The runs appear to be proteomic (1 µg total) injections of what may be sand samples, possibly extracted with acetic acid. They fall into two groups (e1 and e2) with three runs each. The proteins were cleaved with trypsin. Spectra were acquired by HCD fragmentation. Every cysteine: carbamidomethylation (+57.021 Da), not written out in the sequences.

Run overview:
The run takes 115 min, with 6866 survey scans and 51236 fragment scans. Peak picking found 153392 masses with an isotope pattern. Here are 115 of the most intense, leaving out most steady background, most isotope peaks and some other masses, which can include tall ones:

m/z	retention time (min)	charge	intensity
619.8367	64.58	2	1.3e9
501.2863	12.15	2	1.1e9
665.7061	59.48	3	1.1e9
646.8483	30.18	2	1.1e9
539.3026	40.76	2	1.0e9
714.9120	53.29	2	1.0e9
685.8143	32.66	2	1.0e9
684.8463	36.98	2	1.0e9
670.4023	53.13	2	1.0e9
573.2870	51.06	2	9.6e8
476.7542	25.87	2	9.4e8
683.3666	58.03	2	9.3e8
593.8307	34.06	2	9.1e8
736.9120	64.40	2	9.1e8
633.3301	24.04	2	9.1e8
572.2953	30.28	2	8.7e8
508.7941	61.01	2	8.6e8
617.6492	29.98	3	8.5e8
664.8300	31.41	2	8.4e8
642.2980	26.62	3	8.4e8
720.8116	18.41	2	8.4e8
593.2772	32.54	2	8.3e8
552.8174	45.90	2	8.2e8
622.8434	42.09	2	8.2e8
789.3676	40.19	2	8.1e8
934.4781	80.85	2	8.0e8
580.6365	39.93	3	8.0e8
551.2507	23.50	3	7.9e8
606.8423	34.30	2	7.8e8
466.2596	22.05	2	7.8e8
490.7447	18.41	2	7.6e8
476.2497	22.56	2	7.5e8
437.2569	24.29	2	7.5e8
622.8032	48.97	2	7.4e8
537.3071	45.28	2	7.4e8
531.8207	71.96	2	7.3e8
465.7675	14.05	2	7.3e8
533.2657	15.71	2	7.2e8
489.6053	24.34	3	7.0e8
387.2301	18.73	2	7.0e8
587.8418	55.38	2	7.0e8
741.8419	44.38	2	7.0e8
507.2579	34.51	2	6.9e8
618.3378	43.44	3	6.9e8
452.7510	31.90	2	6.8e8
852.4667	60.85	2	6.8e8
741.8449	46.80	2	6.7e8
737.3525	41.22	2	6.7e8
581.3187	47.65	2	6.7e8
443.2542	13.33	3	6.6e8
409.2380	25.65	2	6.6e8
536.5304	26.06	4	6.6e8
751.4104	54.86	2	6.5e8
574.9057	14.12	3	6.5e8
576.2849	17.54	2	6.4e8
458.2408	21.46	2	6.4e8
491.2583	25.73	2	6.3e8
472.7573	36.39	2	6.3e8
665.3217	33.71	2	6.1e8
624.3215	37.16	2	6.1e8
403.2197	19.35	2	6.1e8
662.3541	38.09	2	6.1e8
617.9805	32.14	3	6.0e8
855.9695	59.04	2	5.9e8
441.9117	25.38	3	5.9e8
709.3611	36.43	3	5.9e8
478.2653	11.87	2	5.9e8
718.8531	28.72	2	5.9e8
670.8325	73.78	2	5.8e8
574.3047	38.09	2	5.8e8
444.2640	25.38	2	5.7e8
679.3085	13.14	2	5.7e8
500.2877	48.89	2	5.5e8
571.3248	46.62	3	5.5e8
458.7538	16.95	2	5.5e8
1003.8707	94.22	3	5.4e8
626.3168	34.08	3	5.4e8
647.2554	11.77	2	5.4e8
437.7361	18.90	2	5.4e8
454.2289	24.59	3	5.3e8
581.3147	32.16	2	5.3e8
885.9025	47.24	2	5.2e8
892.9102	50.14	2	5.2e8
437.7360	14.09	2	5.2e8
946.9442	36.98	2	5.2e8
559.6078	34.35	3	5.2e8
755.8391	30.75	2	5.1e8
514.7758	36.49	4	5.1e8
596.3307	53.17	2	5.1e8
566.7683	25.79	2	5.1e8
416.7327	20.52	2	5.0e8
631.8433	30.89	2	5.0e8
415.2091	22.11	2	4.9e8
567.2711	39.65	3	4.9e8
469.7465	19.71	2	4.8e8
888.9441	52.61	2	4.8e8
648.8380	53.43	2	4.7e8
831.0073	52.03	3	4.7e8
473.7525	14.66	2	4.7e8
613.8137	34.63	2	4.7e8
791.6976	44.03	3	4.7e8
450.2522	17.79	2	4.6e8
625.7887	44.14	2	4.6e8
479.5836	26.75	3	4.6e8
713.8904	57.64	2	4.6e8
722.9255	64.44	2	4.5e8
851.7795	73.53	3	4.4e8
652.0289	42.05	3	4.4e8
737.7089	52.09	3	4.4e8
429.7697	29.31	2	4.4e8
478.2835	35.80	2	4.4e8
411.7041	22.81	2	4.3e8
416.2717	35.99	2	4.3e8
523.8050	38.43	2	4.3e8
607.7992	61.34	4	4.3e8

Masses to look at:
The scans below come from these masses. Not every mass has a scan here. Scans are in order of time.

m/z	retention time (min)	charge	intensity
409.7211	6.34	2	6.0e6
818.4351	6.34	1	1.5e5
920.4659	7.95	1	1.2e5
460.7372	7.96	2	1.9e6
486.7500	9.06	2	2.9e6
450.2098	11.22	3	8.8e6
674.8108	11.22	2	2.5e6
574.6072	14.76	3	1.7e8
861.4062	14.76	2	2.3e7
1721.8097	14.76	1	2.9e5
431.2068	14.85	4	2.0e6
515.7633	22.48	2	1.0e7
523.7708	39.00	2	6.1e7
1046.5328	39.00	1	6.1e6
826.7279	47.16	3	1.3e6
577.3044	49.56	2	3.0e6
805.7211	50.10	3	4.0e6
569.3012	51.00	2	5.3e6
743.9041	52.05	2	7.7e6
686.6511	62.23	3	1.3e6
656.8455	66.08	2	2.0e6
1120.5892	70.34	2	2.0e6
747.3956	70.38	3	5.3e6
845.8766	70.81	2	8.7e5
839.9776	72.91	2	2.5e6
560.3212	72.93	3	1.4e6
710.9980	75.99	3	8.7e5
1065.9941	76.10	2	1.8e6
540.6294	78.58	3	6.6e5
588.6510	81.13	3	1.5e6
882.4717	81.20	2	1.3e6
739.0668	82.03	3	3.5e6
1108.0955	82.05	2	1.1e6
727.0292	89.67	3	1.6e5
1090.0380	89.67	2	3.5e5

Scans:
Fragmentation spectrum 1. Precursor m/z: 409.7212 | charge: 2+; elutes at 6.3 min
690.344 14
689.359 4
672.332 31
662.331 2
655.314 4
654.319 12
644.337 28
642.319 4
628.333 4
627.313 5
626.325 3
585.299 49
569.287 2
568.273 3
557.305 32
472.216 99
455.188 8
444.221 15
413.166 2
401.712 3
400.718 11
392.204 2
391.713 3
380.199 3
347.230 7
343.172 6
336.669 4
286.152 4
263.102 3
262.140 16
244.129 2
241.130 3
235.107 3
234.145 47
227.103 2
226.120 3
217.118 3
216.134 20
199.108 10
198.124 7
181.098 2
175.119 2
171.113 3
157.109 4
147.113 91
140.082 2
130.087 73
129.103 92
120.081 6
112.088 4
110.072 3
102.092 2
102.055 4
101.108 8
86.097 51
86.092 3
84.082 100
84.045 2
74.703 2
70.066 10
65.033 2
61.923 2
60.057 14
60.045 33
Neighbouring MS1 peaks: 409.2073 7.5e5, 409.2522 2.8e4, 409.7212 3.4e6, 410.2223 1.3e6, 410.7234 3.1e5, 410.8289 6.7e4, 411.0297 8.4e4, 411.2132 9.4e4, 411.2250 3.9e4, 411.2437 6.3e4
Annotation:
147.113 → y1
234.145 → y2
347.230 → y3
662.331 → y6
286.152 → b2
343.172 → b3
472.216 → b4
585.299 → b5
672.332 → b6
336.669 → b6++
129.103 → y1-H2O
130.087 → y1-NH3
216.134 → y2-H2O
217.118 → y2-NH3
455.188 → b4-NH3
568.273 → b5-NH3
654.319 → b6-H2O
444.221 → a4
557.305 → a5
644.337 → a6
400.718 → prec-H2O++
60.045 → imm. S
84.045 → imm. E-H2O
84.082 → imm. K-NH3
86.097 → imm. L/I
101.108 → imm. K
102.055 → imm. E
112.088 → imm. R-NH3
First choice: REGELSK (prob. 99%)

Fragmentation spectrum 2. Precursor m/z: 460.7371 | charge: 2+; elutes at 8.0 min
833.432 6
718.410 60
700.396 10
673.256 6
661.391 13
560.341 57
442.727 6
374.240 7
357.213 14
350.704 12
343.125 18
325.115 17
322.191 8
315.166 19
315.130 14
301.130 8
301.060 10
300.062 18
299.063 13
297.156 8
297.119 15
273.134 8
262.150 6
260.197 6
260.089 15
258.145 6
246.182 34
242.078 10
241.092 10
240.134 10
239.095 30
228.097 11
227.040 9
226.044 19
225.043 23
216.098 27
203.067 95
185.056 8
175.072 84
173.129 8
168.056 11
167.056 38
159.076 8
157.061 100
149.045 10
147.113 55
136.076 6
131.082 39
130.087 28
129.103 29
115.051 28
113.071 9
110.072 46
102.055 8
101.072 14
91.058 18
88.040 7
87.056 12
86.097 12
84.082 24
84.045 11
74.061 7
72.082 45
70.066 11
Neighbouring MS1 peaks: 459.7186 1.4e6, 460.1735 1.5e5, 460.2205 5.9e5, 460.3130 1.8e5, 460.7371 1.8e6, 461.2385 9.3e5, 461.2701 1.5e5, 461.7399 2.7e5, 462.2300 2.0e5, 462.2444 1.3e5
Annotation:
147.113 → y1
246.182 → y2
374.240 → y3
560.341 → y5
661.391 → y6
718.410 → y7
833.432 → y8
203.067 → b2
260.089 → b3
129.103 → y1-H2O
130.087 → y1-NH3
357.213 → y3-NH3
322.191 → y6-H2O++
700.396 → y7-H2O
350.704 → y7-H2O++
185.056 → b2-H2O
242.078 → b3-H2O
343.125 → b4-H2O
175.072 → a2
131.082 → int. GT-CO
159.076 → int. GT
216.098 → int. SQ
240.134 → int. GTV-H2O
258.145 → int. GTV
297.156 → int. VSQ-H2O
315.166 → int. VSQ
72.082 → imm. V
74.061 → imm. T
84.045 → imm. Q-NH3
84.082 → imm. K-NH3
88.040 → imm. D
101.072 → imm. Q
First choice: SDGTVSQVK (prob. 99%)

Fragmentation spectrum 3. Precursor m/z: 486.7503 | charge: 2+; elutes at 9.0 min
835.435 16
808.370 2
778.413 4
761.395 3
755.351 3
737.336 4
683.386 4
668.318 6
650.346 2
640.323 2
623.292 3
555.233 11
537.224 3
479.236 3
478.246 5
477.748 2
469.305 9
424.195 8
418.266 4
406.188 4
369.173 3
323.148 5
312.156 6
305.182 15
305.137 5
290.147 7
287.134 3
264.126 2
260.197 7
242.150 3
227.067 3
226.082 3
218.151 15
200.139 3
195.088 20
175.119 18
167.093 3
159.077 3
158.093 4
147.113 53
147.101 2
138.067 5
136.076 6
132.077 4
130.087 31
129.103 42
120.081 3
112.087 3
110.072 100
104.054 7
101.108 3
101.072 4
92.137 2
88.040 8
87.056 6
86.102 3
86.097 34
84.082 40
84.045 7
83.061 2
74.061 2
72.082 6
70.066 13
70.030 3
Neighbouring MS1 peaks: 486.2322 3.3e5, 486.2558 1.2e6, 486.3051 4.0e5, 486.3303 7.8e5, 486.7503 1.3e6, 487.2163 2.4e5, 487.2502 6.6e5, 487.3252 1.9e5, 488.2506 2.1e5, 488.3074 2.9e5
Annotation:
147.113 → y1
218.151 → y2
305.182 → y3
418.266 → y4
650.346 → y6
778.413 → y7
835.435 → y8
195.088 → b2
323.148 → b3
424.195 → b4
555.233 → b5
668.318 → b6
755.351 → b7
129.103 → y1-H2O
130.087 → y1-NH3
200.139 → y2-H2O
761.395 → y7-NH3
305.137 → b3-H2O
406.188 → b4-H2O
537.224 → b5-H2O
737.336 → b7-H2O
369.173 → b7-H2O++
808.370 → b8-H2O
167.093 → a2
640.323 → a6
477.748 → prec-H2O++
159.077 → int. SA
287.134 → int. GQT
74.061 → imm. T
84.045 → imm. Q-NH3
84.082 → imm. K-NH3
86.097 → imm. L/I
101.072 → imm. Q
101.108 → imm. K
104.054 → imm. M
110.072 → imm. H
First choice: HGQTMISAK (prob. 99%)

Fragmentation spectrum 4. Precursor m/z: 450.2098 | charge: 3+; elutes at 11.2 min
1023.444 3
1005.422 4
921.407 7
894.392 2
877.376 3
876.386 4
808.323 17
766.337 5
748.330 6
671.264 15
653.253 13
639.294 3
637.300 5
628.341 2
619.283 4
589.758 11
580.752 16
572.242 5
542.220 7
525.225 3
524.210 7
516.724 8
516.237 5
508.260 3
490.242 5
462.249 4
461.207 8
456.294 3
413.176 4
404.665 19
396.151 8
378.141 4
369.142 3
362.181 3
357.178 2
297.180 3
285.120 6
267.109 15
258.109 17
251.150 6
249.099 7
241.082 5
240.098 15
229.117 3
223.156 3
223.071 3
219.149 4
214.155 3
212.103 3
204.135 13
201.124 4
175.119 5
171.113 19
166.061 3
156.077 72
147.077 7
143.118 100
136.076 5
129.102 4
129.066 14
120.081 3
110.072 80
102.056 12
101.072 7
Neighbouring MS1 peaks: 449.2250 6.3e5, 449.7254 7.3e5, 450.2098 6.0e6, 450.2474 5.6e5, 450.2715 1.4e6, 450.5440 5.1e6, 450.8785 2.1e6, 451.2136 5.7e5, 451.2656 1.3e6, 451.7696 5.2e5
Annotation:
156.077 → y1
285.120 → y2
413.176 → y3
542.220 → y4
671.264 → y5
808.323 → y6
404.665 → y6++
921.407 → y7
461.207 → y7++
589.758 → y9++
639.294 → y10++
171.113 → b2
267.109 → y2-H2O
396.151 → y3-NH3
524.210 → y4-H2O
653.253 → y5-H2O
516.724 → y8-NH3++
580.752 → y9-H2O++
143.118 → a2
201.124 → int. VE-CO
223.156 → int. LH-CO
229.117 → int. VE
240.098 → int. EQ-H2O
251.150 → int. LH
258.109 → int. EQ
357.178 → int. VEQ
101.072 → imm. Q
102.056 → imm. E
110.072 → imm. H
First choice: AVEQLHEEQEH (prob. 99%)

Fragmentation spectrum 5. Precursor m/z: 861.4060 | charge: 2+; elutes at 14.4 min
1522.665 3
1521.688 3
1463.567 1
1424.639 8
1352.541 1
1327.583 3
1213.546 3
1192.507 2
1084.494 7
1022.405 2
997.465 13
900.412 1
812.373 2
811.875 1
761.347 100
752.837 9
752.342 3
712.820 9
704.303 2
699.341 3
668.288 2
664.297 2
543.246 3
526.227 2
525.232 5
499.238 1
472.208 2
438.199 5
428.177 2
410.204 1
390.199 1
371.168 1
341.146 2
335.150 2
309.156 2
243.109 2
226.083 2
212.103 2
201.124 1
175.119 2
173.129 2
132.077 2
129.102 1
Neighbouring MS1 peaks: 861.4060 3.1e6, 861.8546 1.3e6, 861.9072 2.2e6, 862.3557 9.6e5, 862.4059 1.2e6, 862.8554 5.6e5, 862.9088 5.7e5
Annotation:
175.119 → y1
335.150 → y2
472.208 → y3
543.246 → y4
699.341 → y6
900.412 → y8
997.465 → y9
499.238 → y9++
1084.494 → y10
1213.546 → y11
1327.583 → y12
664.297 → y12++
1424.639 → y13
712.820 → y13++
1521.688 → y14
761.347 → y14++
811.875 → y15++
201.124 → b2
704.303 → y13-NH3++
752.342 → y14-H2O++
752.837 → y14-NH3++
173.129 → a2
212.103 → int. PN
309.156 → int. PPN
341.146 → int. PNE
410.204 → int. TPPN
428.177 → int. PNES
438.199 → int. PPNE
525.232 → int. PPNES
812.373 → y15++ 13C
First choice: VTPPNESPSNGVAHCR (prob. 99%)
Probable co-eluting peptide: NQQCGLCGHYDNEK [z=2] - b2 243.109, b3 371.168, y3 390.199, y5 668.288, y8 1022.405, y10 1192.507, y11 1352.541

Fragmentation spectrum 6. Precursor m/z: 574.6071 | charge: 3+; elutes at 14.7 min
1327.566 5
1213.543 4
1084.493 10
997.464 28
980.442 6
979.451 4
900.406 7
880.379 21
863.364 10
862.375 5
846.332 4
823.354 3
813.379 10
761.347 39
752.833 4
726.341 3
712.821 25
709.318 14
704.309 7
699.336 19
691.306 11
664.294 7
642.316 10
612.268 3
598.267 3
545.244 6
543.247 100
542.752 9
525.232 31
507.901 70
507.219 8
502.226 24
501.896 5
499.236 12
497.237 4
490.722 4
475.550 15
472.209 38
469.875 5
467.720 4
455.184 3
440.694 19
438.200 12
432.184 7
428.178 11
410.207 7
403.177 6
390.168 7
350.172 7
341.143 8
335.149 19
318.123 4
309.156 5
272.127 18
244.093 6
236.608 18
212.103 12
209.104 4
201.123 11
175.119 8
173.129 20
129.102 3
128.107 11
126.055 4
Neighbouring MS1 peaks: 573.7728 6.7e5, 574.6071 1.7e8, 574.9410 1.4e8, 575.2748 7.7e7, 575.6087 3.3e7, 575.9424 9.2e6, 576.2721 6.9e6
The same neutral mass as scan 5, at another charge and at about the same time. Shared peaks include that scan's y8, y9, y9++, y10, y11, y12++, y13++ and y14++.
Annotation:
175.119 → y1
335.149 → y2
472.209 → y3
236.608 → y3++
543.247 → y4
272.127 → y4++
642.316 → y5
699.336 → y6
350.172 → y6++
813.379 → y7
900.406 → y8
997.464 → y9
499.236 → y9++
1084.493 → y10
542.752 → y10++
1213.543 → y11
664.294 → y12++
712.821 → y13++
475.550 → y13+++
761.347 → y14++
507.901 → y14+++
201.123 → b2
318.123 → y2-NH3
455.184 → y3-NH3
525.232 → y4-H2O
979.451 → y9-H2O
980.442 → y9-NH3
490.722 → y9-NH3++
598.267 → y11-H2O++
704.309 → y13-NH3++
752.833 → y14-NH3++
173.129 → a2
209.104 → int. AH
212.103 → int. PN
244.093 → int. NE
309.156 → int. PPN
341.143 → int. PNE
410.207 → int. TPPN
428.178 → int. PNES
438.200 → int. PPNE
First choice: VTPPNESPSNGVAHCR (prob. 99%)

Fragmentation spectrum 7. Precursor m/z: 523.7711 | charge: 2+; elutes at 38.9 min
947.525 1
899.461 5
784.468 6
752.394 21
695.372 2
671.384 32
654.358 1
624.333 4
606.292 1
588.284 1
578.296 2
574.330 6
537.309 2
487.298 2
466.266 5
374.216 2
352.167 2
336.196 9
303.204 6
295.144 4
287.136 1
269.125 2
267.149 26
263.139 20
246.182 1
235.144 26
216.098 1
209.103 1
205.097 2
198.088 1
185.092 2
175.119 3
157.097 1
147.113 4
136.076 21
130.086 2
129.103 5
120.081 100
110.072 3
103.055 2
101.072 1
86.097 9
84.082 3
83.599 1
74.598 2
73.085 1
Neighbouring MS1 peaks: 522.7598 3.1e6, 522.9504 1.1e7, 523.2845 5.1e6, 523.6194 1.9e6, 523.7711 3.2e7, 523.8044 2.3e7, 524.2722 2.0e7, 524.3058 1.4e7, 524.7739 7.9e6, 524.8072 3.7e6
Annotation:
147.113 → y1
246.182 → y2
303.204 → y3
466.266 → y4
537.309 → y5
624.333 → y6
695.372 → y7
752.394 → y8
899.461 → y9
295.144 → b2
352.167 → b3
129.103 → y1-H2O
130.086 → y1-NH3
267.149 → a2
157.097 → int. GV
198.088 → int. GAS-H2O
205.097 → int. FG
216.098 → int. GAS
287.136 → int. GASA
84.082 → imm. K-NH3
120.081 → imm. F
136.076 → imm. Y
First choice: FFGASAYGVK (prob. 99%)
Probable co-eluting peptide: VYLPSIAQR [z=2] - y1 175.119, b2 263.139, y3 374.216, y4 487.298, y5 574.330, y6 671.384, y7 784.468

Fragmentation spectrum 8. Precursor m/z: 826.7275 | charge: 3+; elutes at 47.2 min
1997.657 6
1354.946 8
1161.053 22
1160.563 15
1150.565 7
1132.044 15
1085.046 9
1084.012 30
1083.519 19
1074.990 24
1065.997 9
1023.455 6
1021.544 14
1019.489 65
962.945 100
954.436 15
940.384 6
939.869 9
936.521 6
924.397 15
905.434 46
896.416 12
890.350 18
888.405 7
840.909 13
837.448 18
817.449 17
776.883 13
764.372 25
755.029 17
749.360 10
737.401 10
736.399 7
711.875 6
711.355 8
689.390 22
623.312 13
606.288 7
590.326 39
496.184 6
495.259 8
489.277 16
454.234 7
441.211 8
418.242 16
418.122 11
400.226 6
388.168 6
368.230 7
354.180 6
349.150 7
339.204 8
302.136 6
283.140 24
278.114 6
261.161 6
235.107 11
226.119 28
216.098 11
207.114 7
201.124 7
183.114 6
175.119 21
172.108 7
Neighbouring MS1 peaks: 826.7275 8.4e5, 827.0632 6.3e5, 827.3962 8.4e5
Annotation:
175.119 → y1
418.242 → y4
489.277 → y5
590.326 → y6
689.390 → y7
817.449 → y8
1021.544 → y10
711.355 → y13++
776.883 → y14++
840.909 → y15++
905.434 → y16++
962.945 → y17++
1019.489 → y18++
1083.519 → y19++
1132.044 → y20++
755.029 → y20+++
1160.563 → y21++
216.098 → b3
441.211 → b5
172.108 → y3-H2O++
400.226 → y4-H2O
954.436 → y17-NH3++
183.114 → int. VT-H2O
201.124 → int. VT
226.119 → int. PQ
283.140 → int. GPQ
339.204 → int. PQI
354.180 → int. AGPQ
454.234 → int. PQID
1084.012 → y19++ 13C
First choice: SAGPQIDEQMRDEGFQVTAGVSR (prob. 99%)

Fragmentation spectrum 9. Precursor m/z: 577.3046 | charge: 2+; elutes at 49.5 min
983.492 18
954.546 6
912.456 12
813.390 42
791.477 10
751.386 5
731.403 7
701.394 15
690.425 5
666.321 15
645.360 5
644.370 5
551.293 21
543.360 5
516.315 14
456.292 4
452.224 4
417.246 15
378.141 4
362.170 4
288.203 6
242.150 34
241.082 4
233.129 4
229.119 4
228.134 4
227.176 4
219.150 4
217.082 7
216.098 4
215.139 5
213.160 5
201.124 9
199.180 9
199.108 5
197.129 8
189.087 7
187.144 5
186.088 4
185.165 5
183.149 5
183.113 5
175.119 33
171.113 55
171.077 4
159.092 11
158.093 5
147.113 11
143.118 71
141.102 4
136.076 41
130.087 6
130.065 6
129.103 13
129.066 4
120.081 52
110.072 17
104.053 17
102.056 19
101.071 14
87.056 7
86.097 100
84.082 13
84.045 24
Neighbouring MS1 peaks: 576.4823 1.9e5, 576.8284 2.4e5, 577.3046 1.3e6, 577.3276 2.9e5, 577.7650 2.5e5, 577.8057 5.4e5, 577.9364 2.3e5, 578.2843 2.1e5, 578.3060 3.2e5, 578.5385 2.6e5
Annotation:
175.119 → y1
452.224 → y3
551.293 → y4
666.321 → y5
813.390 → y6
912.456 → y7
983.492 → y8
171.113 → b2
242.150 → b3
158.093 → y1-NH3
143.118 → a2
362.170 → int. VFD
86.097 → imm. L/I
87.056 → imm. N
120.081 → imm. F
136.076 → imm. Y
First choice: GIAVFDVNYR (prob. 99%)

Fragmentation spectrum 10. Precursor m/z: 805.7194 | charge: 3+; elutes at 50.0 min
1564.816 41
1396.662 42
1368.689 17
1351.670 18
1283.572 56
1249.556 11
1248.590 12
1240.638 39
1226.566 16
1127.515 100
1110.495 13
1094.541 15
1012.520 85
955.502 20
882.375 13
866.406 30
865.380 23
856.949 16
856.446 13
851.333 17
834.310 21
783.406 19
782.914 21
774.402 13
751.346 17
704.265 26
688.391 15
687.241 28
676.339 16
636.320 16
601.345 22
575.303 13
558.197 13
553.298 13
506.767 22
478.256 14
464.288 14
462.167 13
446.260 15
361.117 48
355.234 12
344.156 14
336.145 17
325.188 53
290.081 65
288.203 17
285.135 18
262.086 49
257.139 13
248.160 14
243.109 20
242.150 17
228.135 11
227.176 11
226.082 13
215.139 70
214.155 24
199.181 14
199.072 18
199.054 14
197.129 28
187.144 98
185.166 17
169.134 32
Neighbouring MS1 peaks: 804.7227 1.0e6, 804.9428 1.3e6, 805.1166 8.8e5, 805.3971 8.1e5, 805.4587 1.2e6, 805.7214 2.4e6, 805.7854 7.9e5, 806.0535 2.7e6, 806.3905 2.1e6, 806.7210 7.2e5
Annotation:
464.288 → y4
601.345 → y5
955.502 → y8
478.256 → y8++
1012.520 → y9
506.767 → y9++
1240.638 → y11
1368.689 → y12
1564.816 → y14
782.914 → y14++
856.446 → y15++
290.081 → b2
361.117 → b3
462.167 → b4
704.265 → b6
851.333 → b7
1351.670 → y12-NH3
676.339 → y12-NH3++
774.402 → y14-NH3++
558.197 → b5-H2O
687.241 → b6-NH3
834.310 → b7-NH3
262.086 → a2
325.188 → int. PVQ
344.156 → int. TNQ
553.298 → int. PVQID
856.949 → y15++ 13C
First choice: CEATNQFPVQIDGPEQHFAVK (prob. 99%)

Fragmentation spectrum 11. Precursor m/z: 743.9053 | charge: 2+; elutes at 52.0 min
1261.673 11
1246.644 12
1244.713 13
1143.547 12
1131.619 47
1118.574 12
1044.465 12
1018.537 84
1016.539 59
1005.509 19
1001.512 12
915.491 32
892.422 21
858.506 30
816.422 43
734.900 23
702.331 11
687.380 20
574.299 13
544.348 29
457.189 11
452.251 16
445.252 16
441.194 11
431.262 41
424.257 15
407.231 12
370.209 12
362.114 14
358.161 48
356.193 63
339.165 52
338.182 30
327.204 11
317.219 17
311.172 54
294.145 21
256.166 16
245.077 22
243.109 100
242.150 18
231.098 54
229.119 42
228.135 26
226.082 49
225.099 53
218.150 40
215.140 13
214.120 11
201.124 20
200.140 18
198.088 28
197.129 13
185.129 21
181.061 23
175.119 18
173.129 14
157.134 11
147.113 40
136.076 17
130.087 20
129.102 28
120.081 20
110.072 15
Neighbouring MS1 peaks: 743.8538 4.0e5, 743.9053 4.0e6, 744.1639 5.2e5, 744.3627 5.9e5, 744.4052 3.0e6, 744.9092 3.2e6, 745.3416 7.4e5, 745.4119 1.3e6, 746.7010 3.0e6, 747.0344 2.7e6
Annotation:
147.113 → y1
218.150 → y2
317.219 → y3
431.262 → y4
544.348 → y5
858.506 → y8
1018.537 → y9
1131.619 → y10
1244.713 → y11
243.109 → b2
356.193 → b3
129.102 → y1-H2O
130.087 → y1-NH3
200.140 → y2-H2O
201.124 → y2-NH3
1001.512 → y9-NH3
225.099 → b2-H2O
226.082 → b2-NH3
338.182 → b3-H2O
339.165 → b3-NH3
452.251 → b4-NH3
734.900 → prec-H2O++
214.120 → int. NV
228.135 → int. NI
327.204 → int. LNV
362.114 → int. CNS
First choice: QNIICNSLLNVAK (prob. 99%)
Probable co-eluting peptide: IDEITVELEAAQR [z=2] - y1 175.119, b2 229.119, b3 358.161, y4 445.252, y5 574.299, y6 687.380, y7 816.422, y8 915.491, y9 1016.539

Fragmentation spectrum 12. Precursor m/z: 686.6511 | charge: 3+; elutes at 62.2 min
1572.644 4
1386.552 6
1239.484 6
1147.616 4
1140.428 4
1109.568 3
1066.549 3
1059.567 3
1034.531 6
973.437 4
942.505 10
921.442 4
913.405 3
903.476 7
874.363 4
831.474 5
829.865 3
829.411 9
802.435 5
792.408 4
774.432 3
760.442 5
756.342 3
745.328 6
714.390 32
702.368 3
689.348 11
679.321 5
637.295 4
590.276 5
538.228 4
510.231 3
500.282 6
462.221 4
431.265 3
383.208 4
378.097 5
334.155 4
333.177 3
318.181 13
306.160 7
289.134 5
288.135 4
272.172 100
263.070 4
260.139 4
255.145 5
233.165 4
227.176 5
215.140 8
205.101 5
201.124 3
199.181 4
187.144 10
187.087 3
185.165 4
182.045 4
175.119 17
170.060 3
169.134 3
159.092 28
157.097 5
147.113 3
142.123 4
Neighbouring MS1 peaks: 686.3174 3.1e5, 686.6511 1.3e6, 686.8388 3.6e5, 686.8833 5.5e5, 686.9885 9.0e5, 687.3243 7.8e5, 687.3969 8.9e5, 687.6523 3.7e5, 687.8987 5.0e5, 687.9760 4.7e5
Annotation:
175.119 → y1
272.172 → y2
745.328 → y6
874.363 → y7
973.437 → y8
215.140 → b2
255.145 → y2-NH3
913.405 → y15-H2O++
383.208 → b3-H2O
187.144 → a2
260.139 → int. TW-CO
288.135 → int. TW
306.160 → int. WF-CO
334.155 → int. WF
159.092 → imm. W
First choice: LTWFVDEGHVEGWDDPR (prob. 90%)
Probable co-eluting peptide: GLFIIDPSQNLR [z=2] - b3 318.181, b4 431.265, y6 714.390, y8 942.505

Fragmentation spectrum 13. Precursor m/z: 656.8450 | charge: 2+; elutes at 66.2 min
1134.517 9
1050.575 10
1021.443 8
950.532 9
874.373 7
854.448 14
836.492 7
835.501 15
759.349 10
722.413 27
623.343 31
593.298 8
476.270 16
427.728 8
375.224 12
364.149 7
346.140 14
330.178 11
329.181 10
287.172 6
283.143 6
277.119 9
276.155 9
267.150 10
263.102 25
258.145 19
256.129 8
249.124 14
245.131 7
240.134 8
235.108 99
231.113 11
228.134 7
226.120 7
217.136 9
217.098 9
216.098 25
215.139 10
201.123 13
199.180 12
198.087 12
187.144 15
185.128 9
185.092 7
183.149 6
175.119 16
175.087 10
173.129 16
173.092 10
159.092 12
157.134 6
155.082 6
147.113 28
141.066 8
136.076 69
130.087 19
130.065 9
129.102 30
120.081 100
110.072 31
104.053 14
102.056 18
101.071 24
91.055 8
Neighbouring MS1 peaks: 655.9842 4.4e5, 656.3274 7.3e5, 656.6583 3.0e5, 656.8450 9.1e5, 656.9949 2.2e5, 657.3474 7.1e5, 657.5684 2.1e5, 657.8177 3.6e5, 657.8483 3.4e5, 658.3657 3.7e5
Annotation:
147.113 → y1
276.155 → y2
375.224 → y3
476.270 → y4
623.343 → y5
722.413 → y6
835.501 → y7
1050.575 → y9
263.102 → b2
364.149 → b3
129.102 → y1-H2O
130.087 → y1-NH3
258.145 → y2-H2O
346.140 → b3-H2O
235.108 → a2
173.129 → int. TV-CO
201.123 → int. TV
228.134 → int. NL
231.113 → int. FT-H2O
249.124 → int. FT
329.181 → int. TNL
102.056 → imm. E
120.081 → imm. F
First choice: DFTNLVFTVEK (prob. 99%)
Probable co-eluting peptide: ASGVTTALMLFDGEGHGFR [z=3] - y1 175.119, b3 216.098, y7 759.349, y8 874.373, y9 1021.443

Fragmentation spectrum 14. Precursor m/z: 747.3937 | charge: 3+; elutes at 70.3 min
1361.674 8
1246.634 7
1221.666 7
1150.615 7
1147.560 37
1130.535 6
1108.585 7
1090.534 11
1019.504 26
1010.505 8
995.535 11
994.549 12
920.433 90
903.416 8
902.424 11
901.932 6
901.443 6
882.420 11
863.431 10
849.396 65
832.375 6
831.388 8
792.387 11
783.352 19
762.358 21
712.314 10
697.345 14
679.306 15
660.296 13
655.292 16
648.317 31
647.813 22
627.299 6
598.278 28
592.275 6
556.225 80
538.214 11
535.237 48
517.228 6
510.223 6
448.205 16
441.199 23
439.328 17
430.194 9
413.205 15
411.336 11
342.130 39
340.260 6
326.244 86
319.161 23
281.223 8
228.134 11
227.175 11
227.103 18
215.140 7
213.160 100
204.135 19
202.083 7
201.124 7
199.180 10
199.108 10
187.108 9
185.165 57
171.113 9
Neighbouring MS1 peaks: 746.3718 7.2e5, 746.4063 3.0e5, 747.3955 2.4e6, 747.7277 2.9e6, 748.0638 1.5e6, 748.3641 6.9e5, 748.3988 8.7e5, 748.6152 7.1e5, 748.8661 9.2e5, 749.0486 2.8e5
Annotation:
204.135 → y2
319.161 → y3
448.205 → y4
535.237 → y5
648.317 → y6
762.358 → y7
849.396 → y8
920.433 → y9
1019.504 → y10
1090.534 → y11
1147.560 → y12
1246.634 → y13
213.160 → b2
326.244 → b3
439.328 → b4
994.549 → b9
1221.666 → b12
187.108 → y2-NH3
430.194 → y4-H2O
517.228 → y5-H2O
831.388 → y8-H2O
832.375 → y8-NH3
902.424 → y9-H2O
903.416 → y9-NH3
1130.535 → y12-NH3
185.165 → a2
411.336 → a4
171.113 → int. AV
199.108 → int. PE-CO
199.180 → int. IL-CO
201.124 → int. LS
202.083 → int. SN
227.103 → int. PE
227.175 → int. IL
228.134 → int. NL
340.260 → int. ILL
342.130 → int. PED
441.199 → int. PEDV
556.225 → int. PEDVD
655.292 → int. PEDVDV
First choice: VILLPEDVDVGAVASNLSEDGK (prob. 99%)

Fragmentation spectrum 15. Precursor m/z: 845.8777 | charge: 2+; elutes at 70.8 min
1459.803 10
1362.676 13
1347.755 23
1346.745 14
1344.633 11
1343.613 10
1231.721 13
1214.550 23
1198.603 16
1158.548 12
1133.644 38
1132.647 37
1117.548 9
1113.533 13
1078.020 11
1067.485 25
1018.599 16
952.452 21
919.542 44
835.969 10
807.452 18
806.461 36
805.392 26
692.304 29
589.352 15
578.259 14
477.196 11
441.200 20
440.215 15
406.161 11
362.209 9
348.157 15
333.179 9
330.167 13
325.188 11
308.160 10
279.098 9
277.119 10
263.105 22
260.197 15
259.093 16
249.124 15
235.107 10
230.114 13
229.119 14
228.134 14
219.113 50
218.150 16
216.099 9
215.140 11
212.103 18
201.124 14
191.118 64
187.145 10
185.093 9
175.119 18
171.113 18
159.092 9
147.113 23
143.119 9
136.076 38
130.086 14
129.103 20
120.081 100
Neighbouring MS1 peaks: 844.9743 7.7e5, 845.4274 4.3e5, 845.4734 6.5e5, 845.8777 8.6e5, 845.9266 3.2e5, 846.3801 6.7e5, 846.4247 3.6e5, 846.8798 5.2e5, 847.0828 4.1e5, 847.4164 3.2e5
Annotation:
147.113 → y1
218.150 → y2
333.179 → y3
578.259 → y5
692.304 → y6
805.392 → y7
952.452 → y8
1067.485 → y9
1214.550 → y10
1343.613 → y11
219.113 → b2
348.157 → b3
477.196 → b4
129.103 → y1-H2O
130.086 → y1-NH3
201.124 → y2-NH3
191.118 → a2
406.161 → int. FEE
120.081 → imm. F
First choice: AFEEFDFLNNMDAK (prob. 99%)
Probable co-eluting peptide: QTIDVNVLGTFNVIR [z=2] - y1 175.119, b2 230.114, y8 919.542, y10 1132.647, y11 1231.721, y12 1346.745

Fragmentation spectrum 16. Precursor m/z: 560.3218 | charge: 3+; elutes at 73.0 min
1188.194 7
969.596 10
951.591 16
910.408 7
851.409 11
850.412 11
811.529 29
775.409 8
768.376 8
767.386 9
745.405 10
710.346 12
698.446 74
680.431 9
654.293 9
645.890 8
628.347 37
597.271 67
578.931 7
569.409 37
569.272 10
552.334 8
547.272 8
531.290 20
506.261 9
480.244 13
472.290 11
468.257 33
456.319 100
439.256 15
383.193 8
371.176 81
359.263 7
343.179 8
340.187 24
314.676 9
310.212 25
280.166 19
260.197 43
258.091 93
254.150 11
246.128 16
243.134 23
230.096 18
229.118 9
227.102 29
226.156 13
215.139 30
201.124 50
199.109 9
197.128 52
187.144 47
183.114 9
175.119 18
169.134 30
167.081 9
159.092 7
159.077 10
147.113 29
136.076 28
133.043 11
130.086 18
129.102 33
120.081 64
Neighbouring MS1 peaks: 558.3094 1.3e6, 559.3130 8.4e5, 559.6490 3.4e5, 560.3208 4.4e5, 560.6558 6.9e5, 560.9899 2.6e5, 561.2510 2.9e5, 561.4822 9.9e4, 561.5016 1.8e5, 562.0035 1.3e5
Annotation:
147.113 → y1
260.197 → y2
359.263 → y3
456.319 → y4
569.409 → y5
698.446 → y6
811.529 → y7
969.596 → y9
258.091 → b2
371.176 → b3
597.271 → b5
129.102 → y1-H2O
130.086 → y1-NH3
680.431 → y6-H2O
951.591 → y9-H2O
645.890 → y12-H2O++
850.412 → b8-H2O
230.096 → a2
343.179 → a3
569.272 → a5
159.077 → int. GT
169.134 → int. PV-CO
187.144 → int. TI-CO
197.128 → int. PV
199.109 → int. PE-CO
215.139 → int. TI
227.102 → int. PE
243.134 → int. EL
310.212 → int. LPV
340.187 → int. IPE
439.256 → int. ELPV
133.043 → imm. C(cam)
851.409 → b8-H2O 13C
First choice: PCIPELGTIELPVIK (prob. 99%)

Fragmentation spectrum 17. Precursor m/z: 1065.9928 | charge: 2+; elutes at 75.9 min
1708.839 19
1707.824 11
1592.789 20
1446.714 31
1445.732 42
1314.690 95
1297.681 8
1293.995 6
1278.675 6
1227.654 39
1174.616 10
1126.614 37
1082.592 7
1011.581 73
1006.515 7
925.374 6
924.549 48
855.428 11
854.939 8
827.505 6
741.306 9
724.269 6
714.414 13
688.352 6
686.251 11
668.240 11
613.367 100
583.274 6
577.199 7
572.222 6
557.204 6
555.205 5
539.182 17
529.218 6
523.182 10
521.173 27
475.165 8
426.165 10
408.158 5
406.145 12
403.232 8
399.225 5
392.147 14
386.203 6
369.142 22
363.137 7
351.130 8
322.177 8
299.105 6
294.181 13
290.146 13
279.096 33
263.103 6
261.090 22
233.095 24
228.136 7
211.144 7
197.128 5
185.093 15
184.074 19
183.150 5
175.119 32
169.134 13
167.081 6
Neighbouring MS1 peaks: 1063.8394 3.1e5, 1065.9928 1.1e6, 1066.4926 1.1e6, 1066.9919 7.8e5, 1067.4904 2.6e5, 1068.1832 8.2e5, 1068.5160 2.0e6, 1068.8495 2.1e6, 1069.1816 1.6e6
Annotation:
175.119 → y1
290.146 → y2
403.232 → y3
613.367 → y5
714.414 → y6
827.505 → y7
924.549 → y8
1011.581 → y9
1126.614 → y10
1227.654 → y11
1314.690 → y12
1445.732 → y13
1592.789 → y14
1707.824 → y15
261.090 → b2
539.182 → b4
686.251 → b5
386.203 → y3-NH3
1297.681 → y12-NH3
406.145 → b3-H2O
521.173 → b4-H2O
668.240 → b5-H2O
233.095 → a2
167.081 → int. SP-H2O
183.150 → int. PL-CO
185.093 → int. SP
211.144 → int. PL
263.103 → int. DF
279.096 → int. YD
399.225 → int. SPLT
426.165 → int. YDF
557.204 → int. MYDF
1708.839 → y15 13C
First choice: EMYDFMSTDSPLTPIIDR (prob. 99%)

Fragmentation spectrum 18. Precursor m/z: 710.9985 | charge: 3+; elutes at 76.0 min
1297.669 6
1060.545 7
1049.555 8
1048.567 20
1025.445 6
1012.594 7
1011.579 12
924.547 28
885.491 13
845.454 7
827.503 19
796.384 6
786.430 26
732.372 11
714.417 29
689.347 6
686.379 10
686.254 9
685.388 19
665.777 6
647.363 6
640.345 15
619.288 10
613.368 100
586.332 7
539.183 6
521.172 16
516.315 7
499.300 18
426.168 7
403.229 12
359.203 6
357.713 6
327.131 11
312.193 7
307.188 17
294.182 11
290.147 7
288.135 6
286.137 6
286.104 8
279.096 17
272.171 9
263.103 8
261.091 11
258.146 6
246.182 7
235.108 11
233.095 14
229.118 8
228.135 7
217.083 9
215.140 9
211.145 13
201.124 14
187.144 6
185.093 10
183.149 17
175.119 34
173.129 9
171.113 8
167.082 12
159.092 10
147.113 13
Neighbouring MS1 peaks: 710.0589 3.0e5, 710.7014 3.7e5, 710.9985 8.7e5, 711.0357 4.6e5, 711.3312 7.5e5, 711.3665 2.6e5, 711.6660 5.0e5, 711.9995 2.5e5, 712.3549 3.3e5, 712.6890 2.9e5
The same neutral mass as scan 17, in a different charge state and at about the same time. Recurring here: that scan's y1, y2, y3, y5, y6, y7, y8 and y9.
Annotation:
175.119 → y1
290.147 → y2
403.229 → y3
516.315 → y4
613.368 → y5
307.188 → y5++
714.417 → y6
357.713 → y6++
827.503 → y7
924.547 → y8
1011.579 → y9
261.091 → b2
539.183 → b4
686.254 → b5
1297.669 → y12-NH3
521.172 → b4-H2O
233.095 → a2
167.082 → int. SP-H2O
183.149 → int. PL-CO
185.093 → int. SP
187.144 → int. LT-CO
201.124 → int. ID-CO
211.145 → int. PL
215.140 → int. LT
217.083 → int. TD
229.118 → int. ID
235.108 → int. DF-CO
263.103 → int. DF
279.096 → int. YD
294.182 → int. PLT-H2O
312.193 → int. PLT
426.168 → int. YDF
First choice: EMYDFMSTDSPLTPIIDR (prob. 99%)

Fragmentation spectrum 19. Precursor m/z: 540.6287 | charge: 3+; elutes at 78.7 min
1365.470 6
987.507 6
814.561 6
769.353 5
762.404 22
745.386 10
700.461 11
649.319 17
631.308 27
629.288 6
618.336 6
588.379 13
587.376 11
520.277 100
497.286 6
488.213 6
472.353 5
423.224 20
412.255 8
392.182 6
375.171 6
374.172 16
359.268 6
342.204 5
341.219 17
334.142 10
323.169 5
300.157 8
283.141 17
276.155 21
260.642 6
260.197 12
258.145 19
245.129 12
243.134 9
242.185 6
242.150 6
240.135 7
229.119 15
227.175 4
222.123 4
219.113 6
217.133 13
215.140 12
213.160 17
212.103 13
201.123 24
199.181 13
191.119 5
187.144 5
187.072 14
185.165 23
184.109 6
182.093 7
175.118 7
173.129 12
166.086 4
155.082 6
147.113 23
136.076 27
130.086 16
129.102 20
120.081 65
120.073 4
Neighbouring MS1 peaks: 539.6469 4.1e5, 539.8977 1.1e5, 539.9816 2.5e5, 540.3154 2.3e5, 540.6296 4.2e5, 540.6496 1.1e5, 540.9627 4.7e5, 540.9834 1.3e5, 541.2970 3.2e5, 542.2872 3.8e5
Annotation:
147.113 → y1
276.155 → y2
423.224 → y3
520.277 → y4
260.642 → y4++
649.319 → y5
762.404 → y6
213.160 → b2
341.219 → b3
412.255 → b4
745.386 → b7
129.102 → y1-H2O
130.086 → y1-NH3
258.145 → y2-H2O
631.308 → y5-H2O
987.507 → y8-NH3
185.165 → a2
187.072 → int. GE
191.119 → int. AF-CO
199.181 → int. LL-CO
215.140 → int. EL-CO
217.133 → int. PF-CO
219.113 → int. AF
227.175 → int. LL
242.150 → int. LQ
243.134 → int. EL
245.129 → int. PF
300.157 → int. GEL
334.142 → int. FGE
374.172 → int. EPF
120.081 → imm. F
First choice: VLQAFGELLEPFEK (prob. 99%)

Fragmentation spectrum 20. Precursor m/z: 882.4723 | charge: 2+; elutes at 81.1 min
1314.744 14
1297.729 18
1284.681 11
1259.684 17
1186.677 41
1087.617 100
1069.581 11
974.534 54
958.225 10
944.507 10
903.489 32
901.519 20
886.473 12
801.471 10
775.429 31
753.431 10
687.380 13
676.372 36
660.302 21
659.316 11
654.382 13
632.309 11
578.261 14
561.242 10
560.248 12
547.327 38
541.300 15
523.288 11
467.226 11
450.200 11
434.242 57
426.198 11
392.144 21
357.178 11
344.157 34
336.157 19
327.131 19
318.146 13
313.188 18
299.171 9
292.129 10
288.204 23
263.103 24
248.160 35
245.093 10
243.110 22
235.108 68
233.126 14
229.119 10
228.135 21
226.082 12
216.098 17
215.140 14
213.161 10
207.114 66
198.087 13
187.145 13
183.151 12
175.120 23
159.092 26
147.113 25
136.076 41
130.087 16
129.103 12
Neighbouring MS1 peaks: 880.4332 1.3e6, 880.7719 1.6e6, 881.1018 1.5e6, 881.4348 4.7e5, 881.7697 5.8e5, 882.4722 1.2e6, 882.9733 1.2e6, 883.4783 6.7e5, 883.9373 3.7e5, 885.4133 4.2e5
Annotation:
147.113 → y1
248.160 → y2
434.242 → y3
547.327 → y4
676.372 → y5
775.429 → y6
903.489 → y7
974.534 → y8
1087.617 → y9
1186.677 → y10
1314.744 → y11
235.108 → b2
336.157 → b3
450.200 → b4
578.261 → b5
129.103 → y1-H2O
130.087 → y1-NH3
886.473 → y7-NH3
1297.729 → y11-NH3
318.146 → b3-H2O
560.248 → b5-H2O
659.316 → b6-H2O
660.302 → b6-NH3
207.114 → a2
198.087 → int. TN-H2O
213.161 → int. VL
216.098 → int. TN
228.135 → int. QV
229.119 → int. VE
243.110 → int. NQ
299.171 → int. AQV
313.188 → int. LAQ
344.157 → int. TNQ
357.178 → int. QVE
159.092 → imm. W
First choice: SFTNQVLAQVELWTK (prob. 99%)

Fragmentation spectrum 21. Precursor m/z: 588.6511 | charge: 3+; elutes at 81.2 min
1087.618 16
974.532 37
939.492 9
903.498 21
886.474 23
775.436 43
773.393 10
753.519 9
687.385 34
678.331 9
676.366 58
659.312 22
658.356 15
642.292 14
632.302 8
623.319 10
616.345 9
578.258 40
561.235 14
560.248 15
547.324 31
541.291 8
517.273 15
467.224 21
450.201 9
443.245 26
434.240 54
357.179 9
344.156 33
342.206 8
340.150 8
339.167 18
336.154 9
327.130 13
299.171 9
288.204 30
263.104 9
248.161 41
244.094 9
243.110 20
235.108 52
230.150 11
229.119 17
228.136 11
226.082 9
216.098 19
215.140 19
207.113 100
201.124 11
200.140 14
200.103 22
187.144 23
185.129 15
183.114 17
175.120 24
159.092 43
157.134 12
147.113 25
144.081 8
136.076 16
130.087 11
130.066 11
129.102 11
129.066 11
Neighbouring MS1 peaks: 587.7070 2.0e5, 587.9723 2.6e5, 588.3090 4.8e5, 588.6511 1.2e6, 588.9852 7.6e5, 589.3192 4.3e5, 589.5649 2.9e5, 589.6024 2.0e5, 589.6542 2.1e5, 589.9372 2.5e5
Same neutral mass as scan 20, in a different charge state and at about the same time. The peaks in common include that scan's y2, y3, y4, y5, y6, y7, y8 and y9.
Annotation:
147.113 → y1
248.161 → y2
434.240 → y3
547.324 → y4
676.366 → y5
775.436 → y6
903.498 → y7
974.532 → y8
1087.618 → y9
235.108 → b2
336.154 → b3
450.201 → b4
578.258 → b5
129.102 → y1-H2O
130.087 → y1-NH3
230.150 → y2-H2O
658.356 → y5-H2O
886.474 → y7-NH3
443.245 → y7-H2O++
560.248 → b5-H2O
561.235 → b5-NH3
659.312 → b6-H2O
207.113 → a2
157.134 → int. LA-CO
185.129 → int. LA
200.103 → int. AQ
200.140 → int. QV-CO
201.124 → int. VE-CO
216.098 → int. TN
228.136 → int. QV
229.119 → int. VE
243.110 → int. NQ
299.171 → int. AQV
339.167 → int. QVE-H2O
344.156 → int. TNQ
357.179 → int. QVE
159.092 → imm. W
First choice: SFTNQVLAQVELWTK (prob. 99%)

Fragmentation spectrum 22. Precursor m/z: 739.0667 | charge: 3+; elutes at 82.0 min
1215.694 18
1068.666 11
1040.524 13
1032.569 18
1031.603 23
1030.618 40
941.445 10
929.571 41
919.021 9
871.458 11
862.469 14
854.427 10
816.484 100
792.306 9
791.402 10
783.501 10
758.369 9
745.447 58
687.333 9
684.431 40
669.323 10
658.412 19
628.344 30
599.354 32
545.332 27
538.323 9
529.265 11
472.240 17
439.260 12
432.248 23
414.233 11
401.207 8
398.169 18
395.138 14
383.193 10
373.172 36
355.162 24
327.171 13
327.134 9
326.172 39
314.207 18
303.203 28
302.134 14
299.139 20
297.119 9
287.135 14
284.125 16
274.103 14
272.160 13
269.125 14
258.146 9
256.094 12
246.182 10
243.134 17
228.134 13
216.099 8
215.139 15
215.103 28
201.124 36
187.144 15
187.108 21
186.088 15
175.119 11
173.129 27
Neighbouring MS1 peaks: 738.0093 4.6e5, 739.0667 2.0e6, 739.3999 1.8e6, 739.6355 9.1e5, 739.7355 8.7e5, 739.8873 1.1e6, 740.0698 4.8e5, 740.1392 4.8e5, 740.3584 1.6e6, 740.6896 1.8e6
Annotation:
246.182 → y2
303.203 → y3
432.248 → y4
545.332 → y5
658.412 → y6
745.447 → y7
816.484 → y8
929.571 → y9
1030.618 → y10
1215.694 → y12
215.103 → b2
302.134 → b3
373.172 → b4
472.240 → b5
687.333 → b7
758.369 → b8
871.458 → b9
414.233 → y4-H2O
599.354 → y12-H2O++
284.125 → b3-H2O
355.162 → b4-H2O
669.323 → b7-H2O
854.427 → b9-NH3
187.108 → a2
173.129 → int. SL-CO
186.088 → int. GQ
187.144 → int. TL-CO
201.124 → int. SL
215.139 → int. TL
216.099 → int. QS
228.134 → int. VQ
243.134 → int. LE
256.094 → int. DSA-H2O
258.146 → int. SAV
269.125 → int. QSA-H2O
272.160 → int. SAL
274.103 → int. DSA
287.135 → int. QSA
314.207 → int. SLL
First choice: VDSAVQSALEGQTLASLLEGVK (prob. 99%)

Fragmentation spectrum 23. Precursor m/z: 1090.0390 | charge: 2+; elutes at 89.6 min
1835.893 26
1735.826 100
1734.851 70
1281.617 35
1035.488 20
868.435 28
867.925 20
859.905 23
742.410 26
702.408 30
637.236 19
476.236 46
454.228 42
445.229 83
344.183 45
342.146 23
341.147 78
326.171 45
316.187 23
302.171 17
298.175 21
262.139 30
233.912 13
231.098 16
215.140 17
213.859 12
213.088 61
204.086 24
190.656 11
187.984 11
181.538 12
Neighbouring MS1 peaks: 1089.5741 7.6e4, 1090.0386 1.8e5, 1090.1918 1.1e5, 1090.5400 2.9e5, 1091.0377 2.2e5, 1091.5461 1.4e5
Annotation:
262.139 → y2
476.236 → y4
702.408 → y6
1281.617 → y11
1734.851 → y15
867.925 → y15++
1835.893 → y16
231.098 → b2
344.183 → b3
445.229 → b4
213.088 → b2-H2O
326.171 → b3-H2O
316.187 → a3
215.140 → int. LT
302.171 → int. SLT
341.147 → int. PDQ
454.228 → int. PDQL
First choice: [Acetyl]-TSLTPDQLSETFDLLDVDK (prob. 90%)

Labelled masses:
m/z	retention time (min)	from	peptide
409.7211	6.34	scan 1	REGELSK
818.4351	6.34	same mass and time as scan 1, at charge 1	REGELSK
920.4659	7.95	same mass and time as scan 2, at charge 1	SDGTVSQVK
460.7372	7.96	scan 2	SDGTVSQVK
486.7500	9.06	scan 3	HGQTMISAK
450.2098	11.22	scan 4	AVEQLHEEQEH
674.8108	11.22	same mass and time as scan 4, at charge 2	AVEQLHEEQEH
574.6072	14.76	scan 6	VTPPNESPSNGVAHCR
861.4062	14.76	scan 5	VTPPNESPSNGVAHCR
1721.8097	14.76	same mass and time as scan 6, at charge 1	VTPPNESPSNGVAHCR
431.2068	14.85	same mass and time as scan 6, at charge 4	VTPPNESPSNGVAHCR
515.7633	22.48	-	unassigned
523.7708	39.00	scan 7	FFGASAYGVK
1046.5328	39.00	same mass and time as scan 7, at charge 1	FFGASAYGVK
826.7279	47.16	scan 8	SAGPQIDEQMRDEGFQVTAGVSR
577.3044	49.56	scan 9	GIAVFDVNYR
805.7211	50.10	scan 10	CEATNQFPVQIDGPEQHFAVK
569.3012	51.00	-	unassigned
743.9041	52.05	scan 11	QNIICNSLLNVAK
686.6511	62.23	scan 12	LTWFVDEGHVEGWDDPR
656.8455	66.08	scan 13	DFTNLVFTVEK
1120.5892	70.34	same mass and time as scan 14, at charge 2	VILLPEDVDVGAVASNLSEDGK
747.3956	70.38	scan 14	VILLPEDVDVGAVASNLSEDGK
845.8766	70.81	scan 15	AFEEFDFLNNMDAK
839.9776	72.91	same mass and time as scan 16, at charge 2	PCIPELGTIELPVIK
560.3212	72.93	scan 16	PCIPELGTIELPVIK
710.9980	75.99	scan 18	EMYDFMSTDSPLTPIIDR
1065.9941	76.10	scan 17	EMYDFMSTDSPLTPIIDR
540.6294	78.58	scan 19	VLQAFGELLEPFEK
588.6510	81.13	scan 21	SFTNQVLAQVELWTK
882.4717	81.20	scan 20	SFTNQVLAQVELWTK
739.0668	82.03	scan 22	VDSAVQSALEGQTLASLLEGVK
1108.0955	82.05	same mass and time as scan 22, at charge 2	VDSAVQSALEGQTLASLLEGVK
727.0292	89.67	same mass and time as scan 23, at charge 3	[Acetyl]-TSLTPDQLSETFDLLDVDK
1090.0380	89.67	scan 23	[Acetyl]-TSLTPDQLSETFDLLDVDK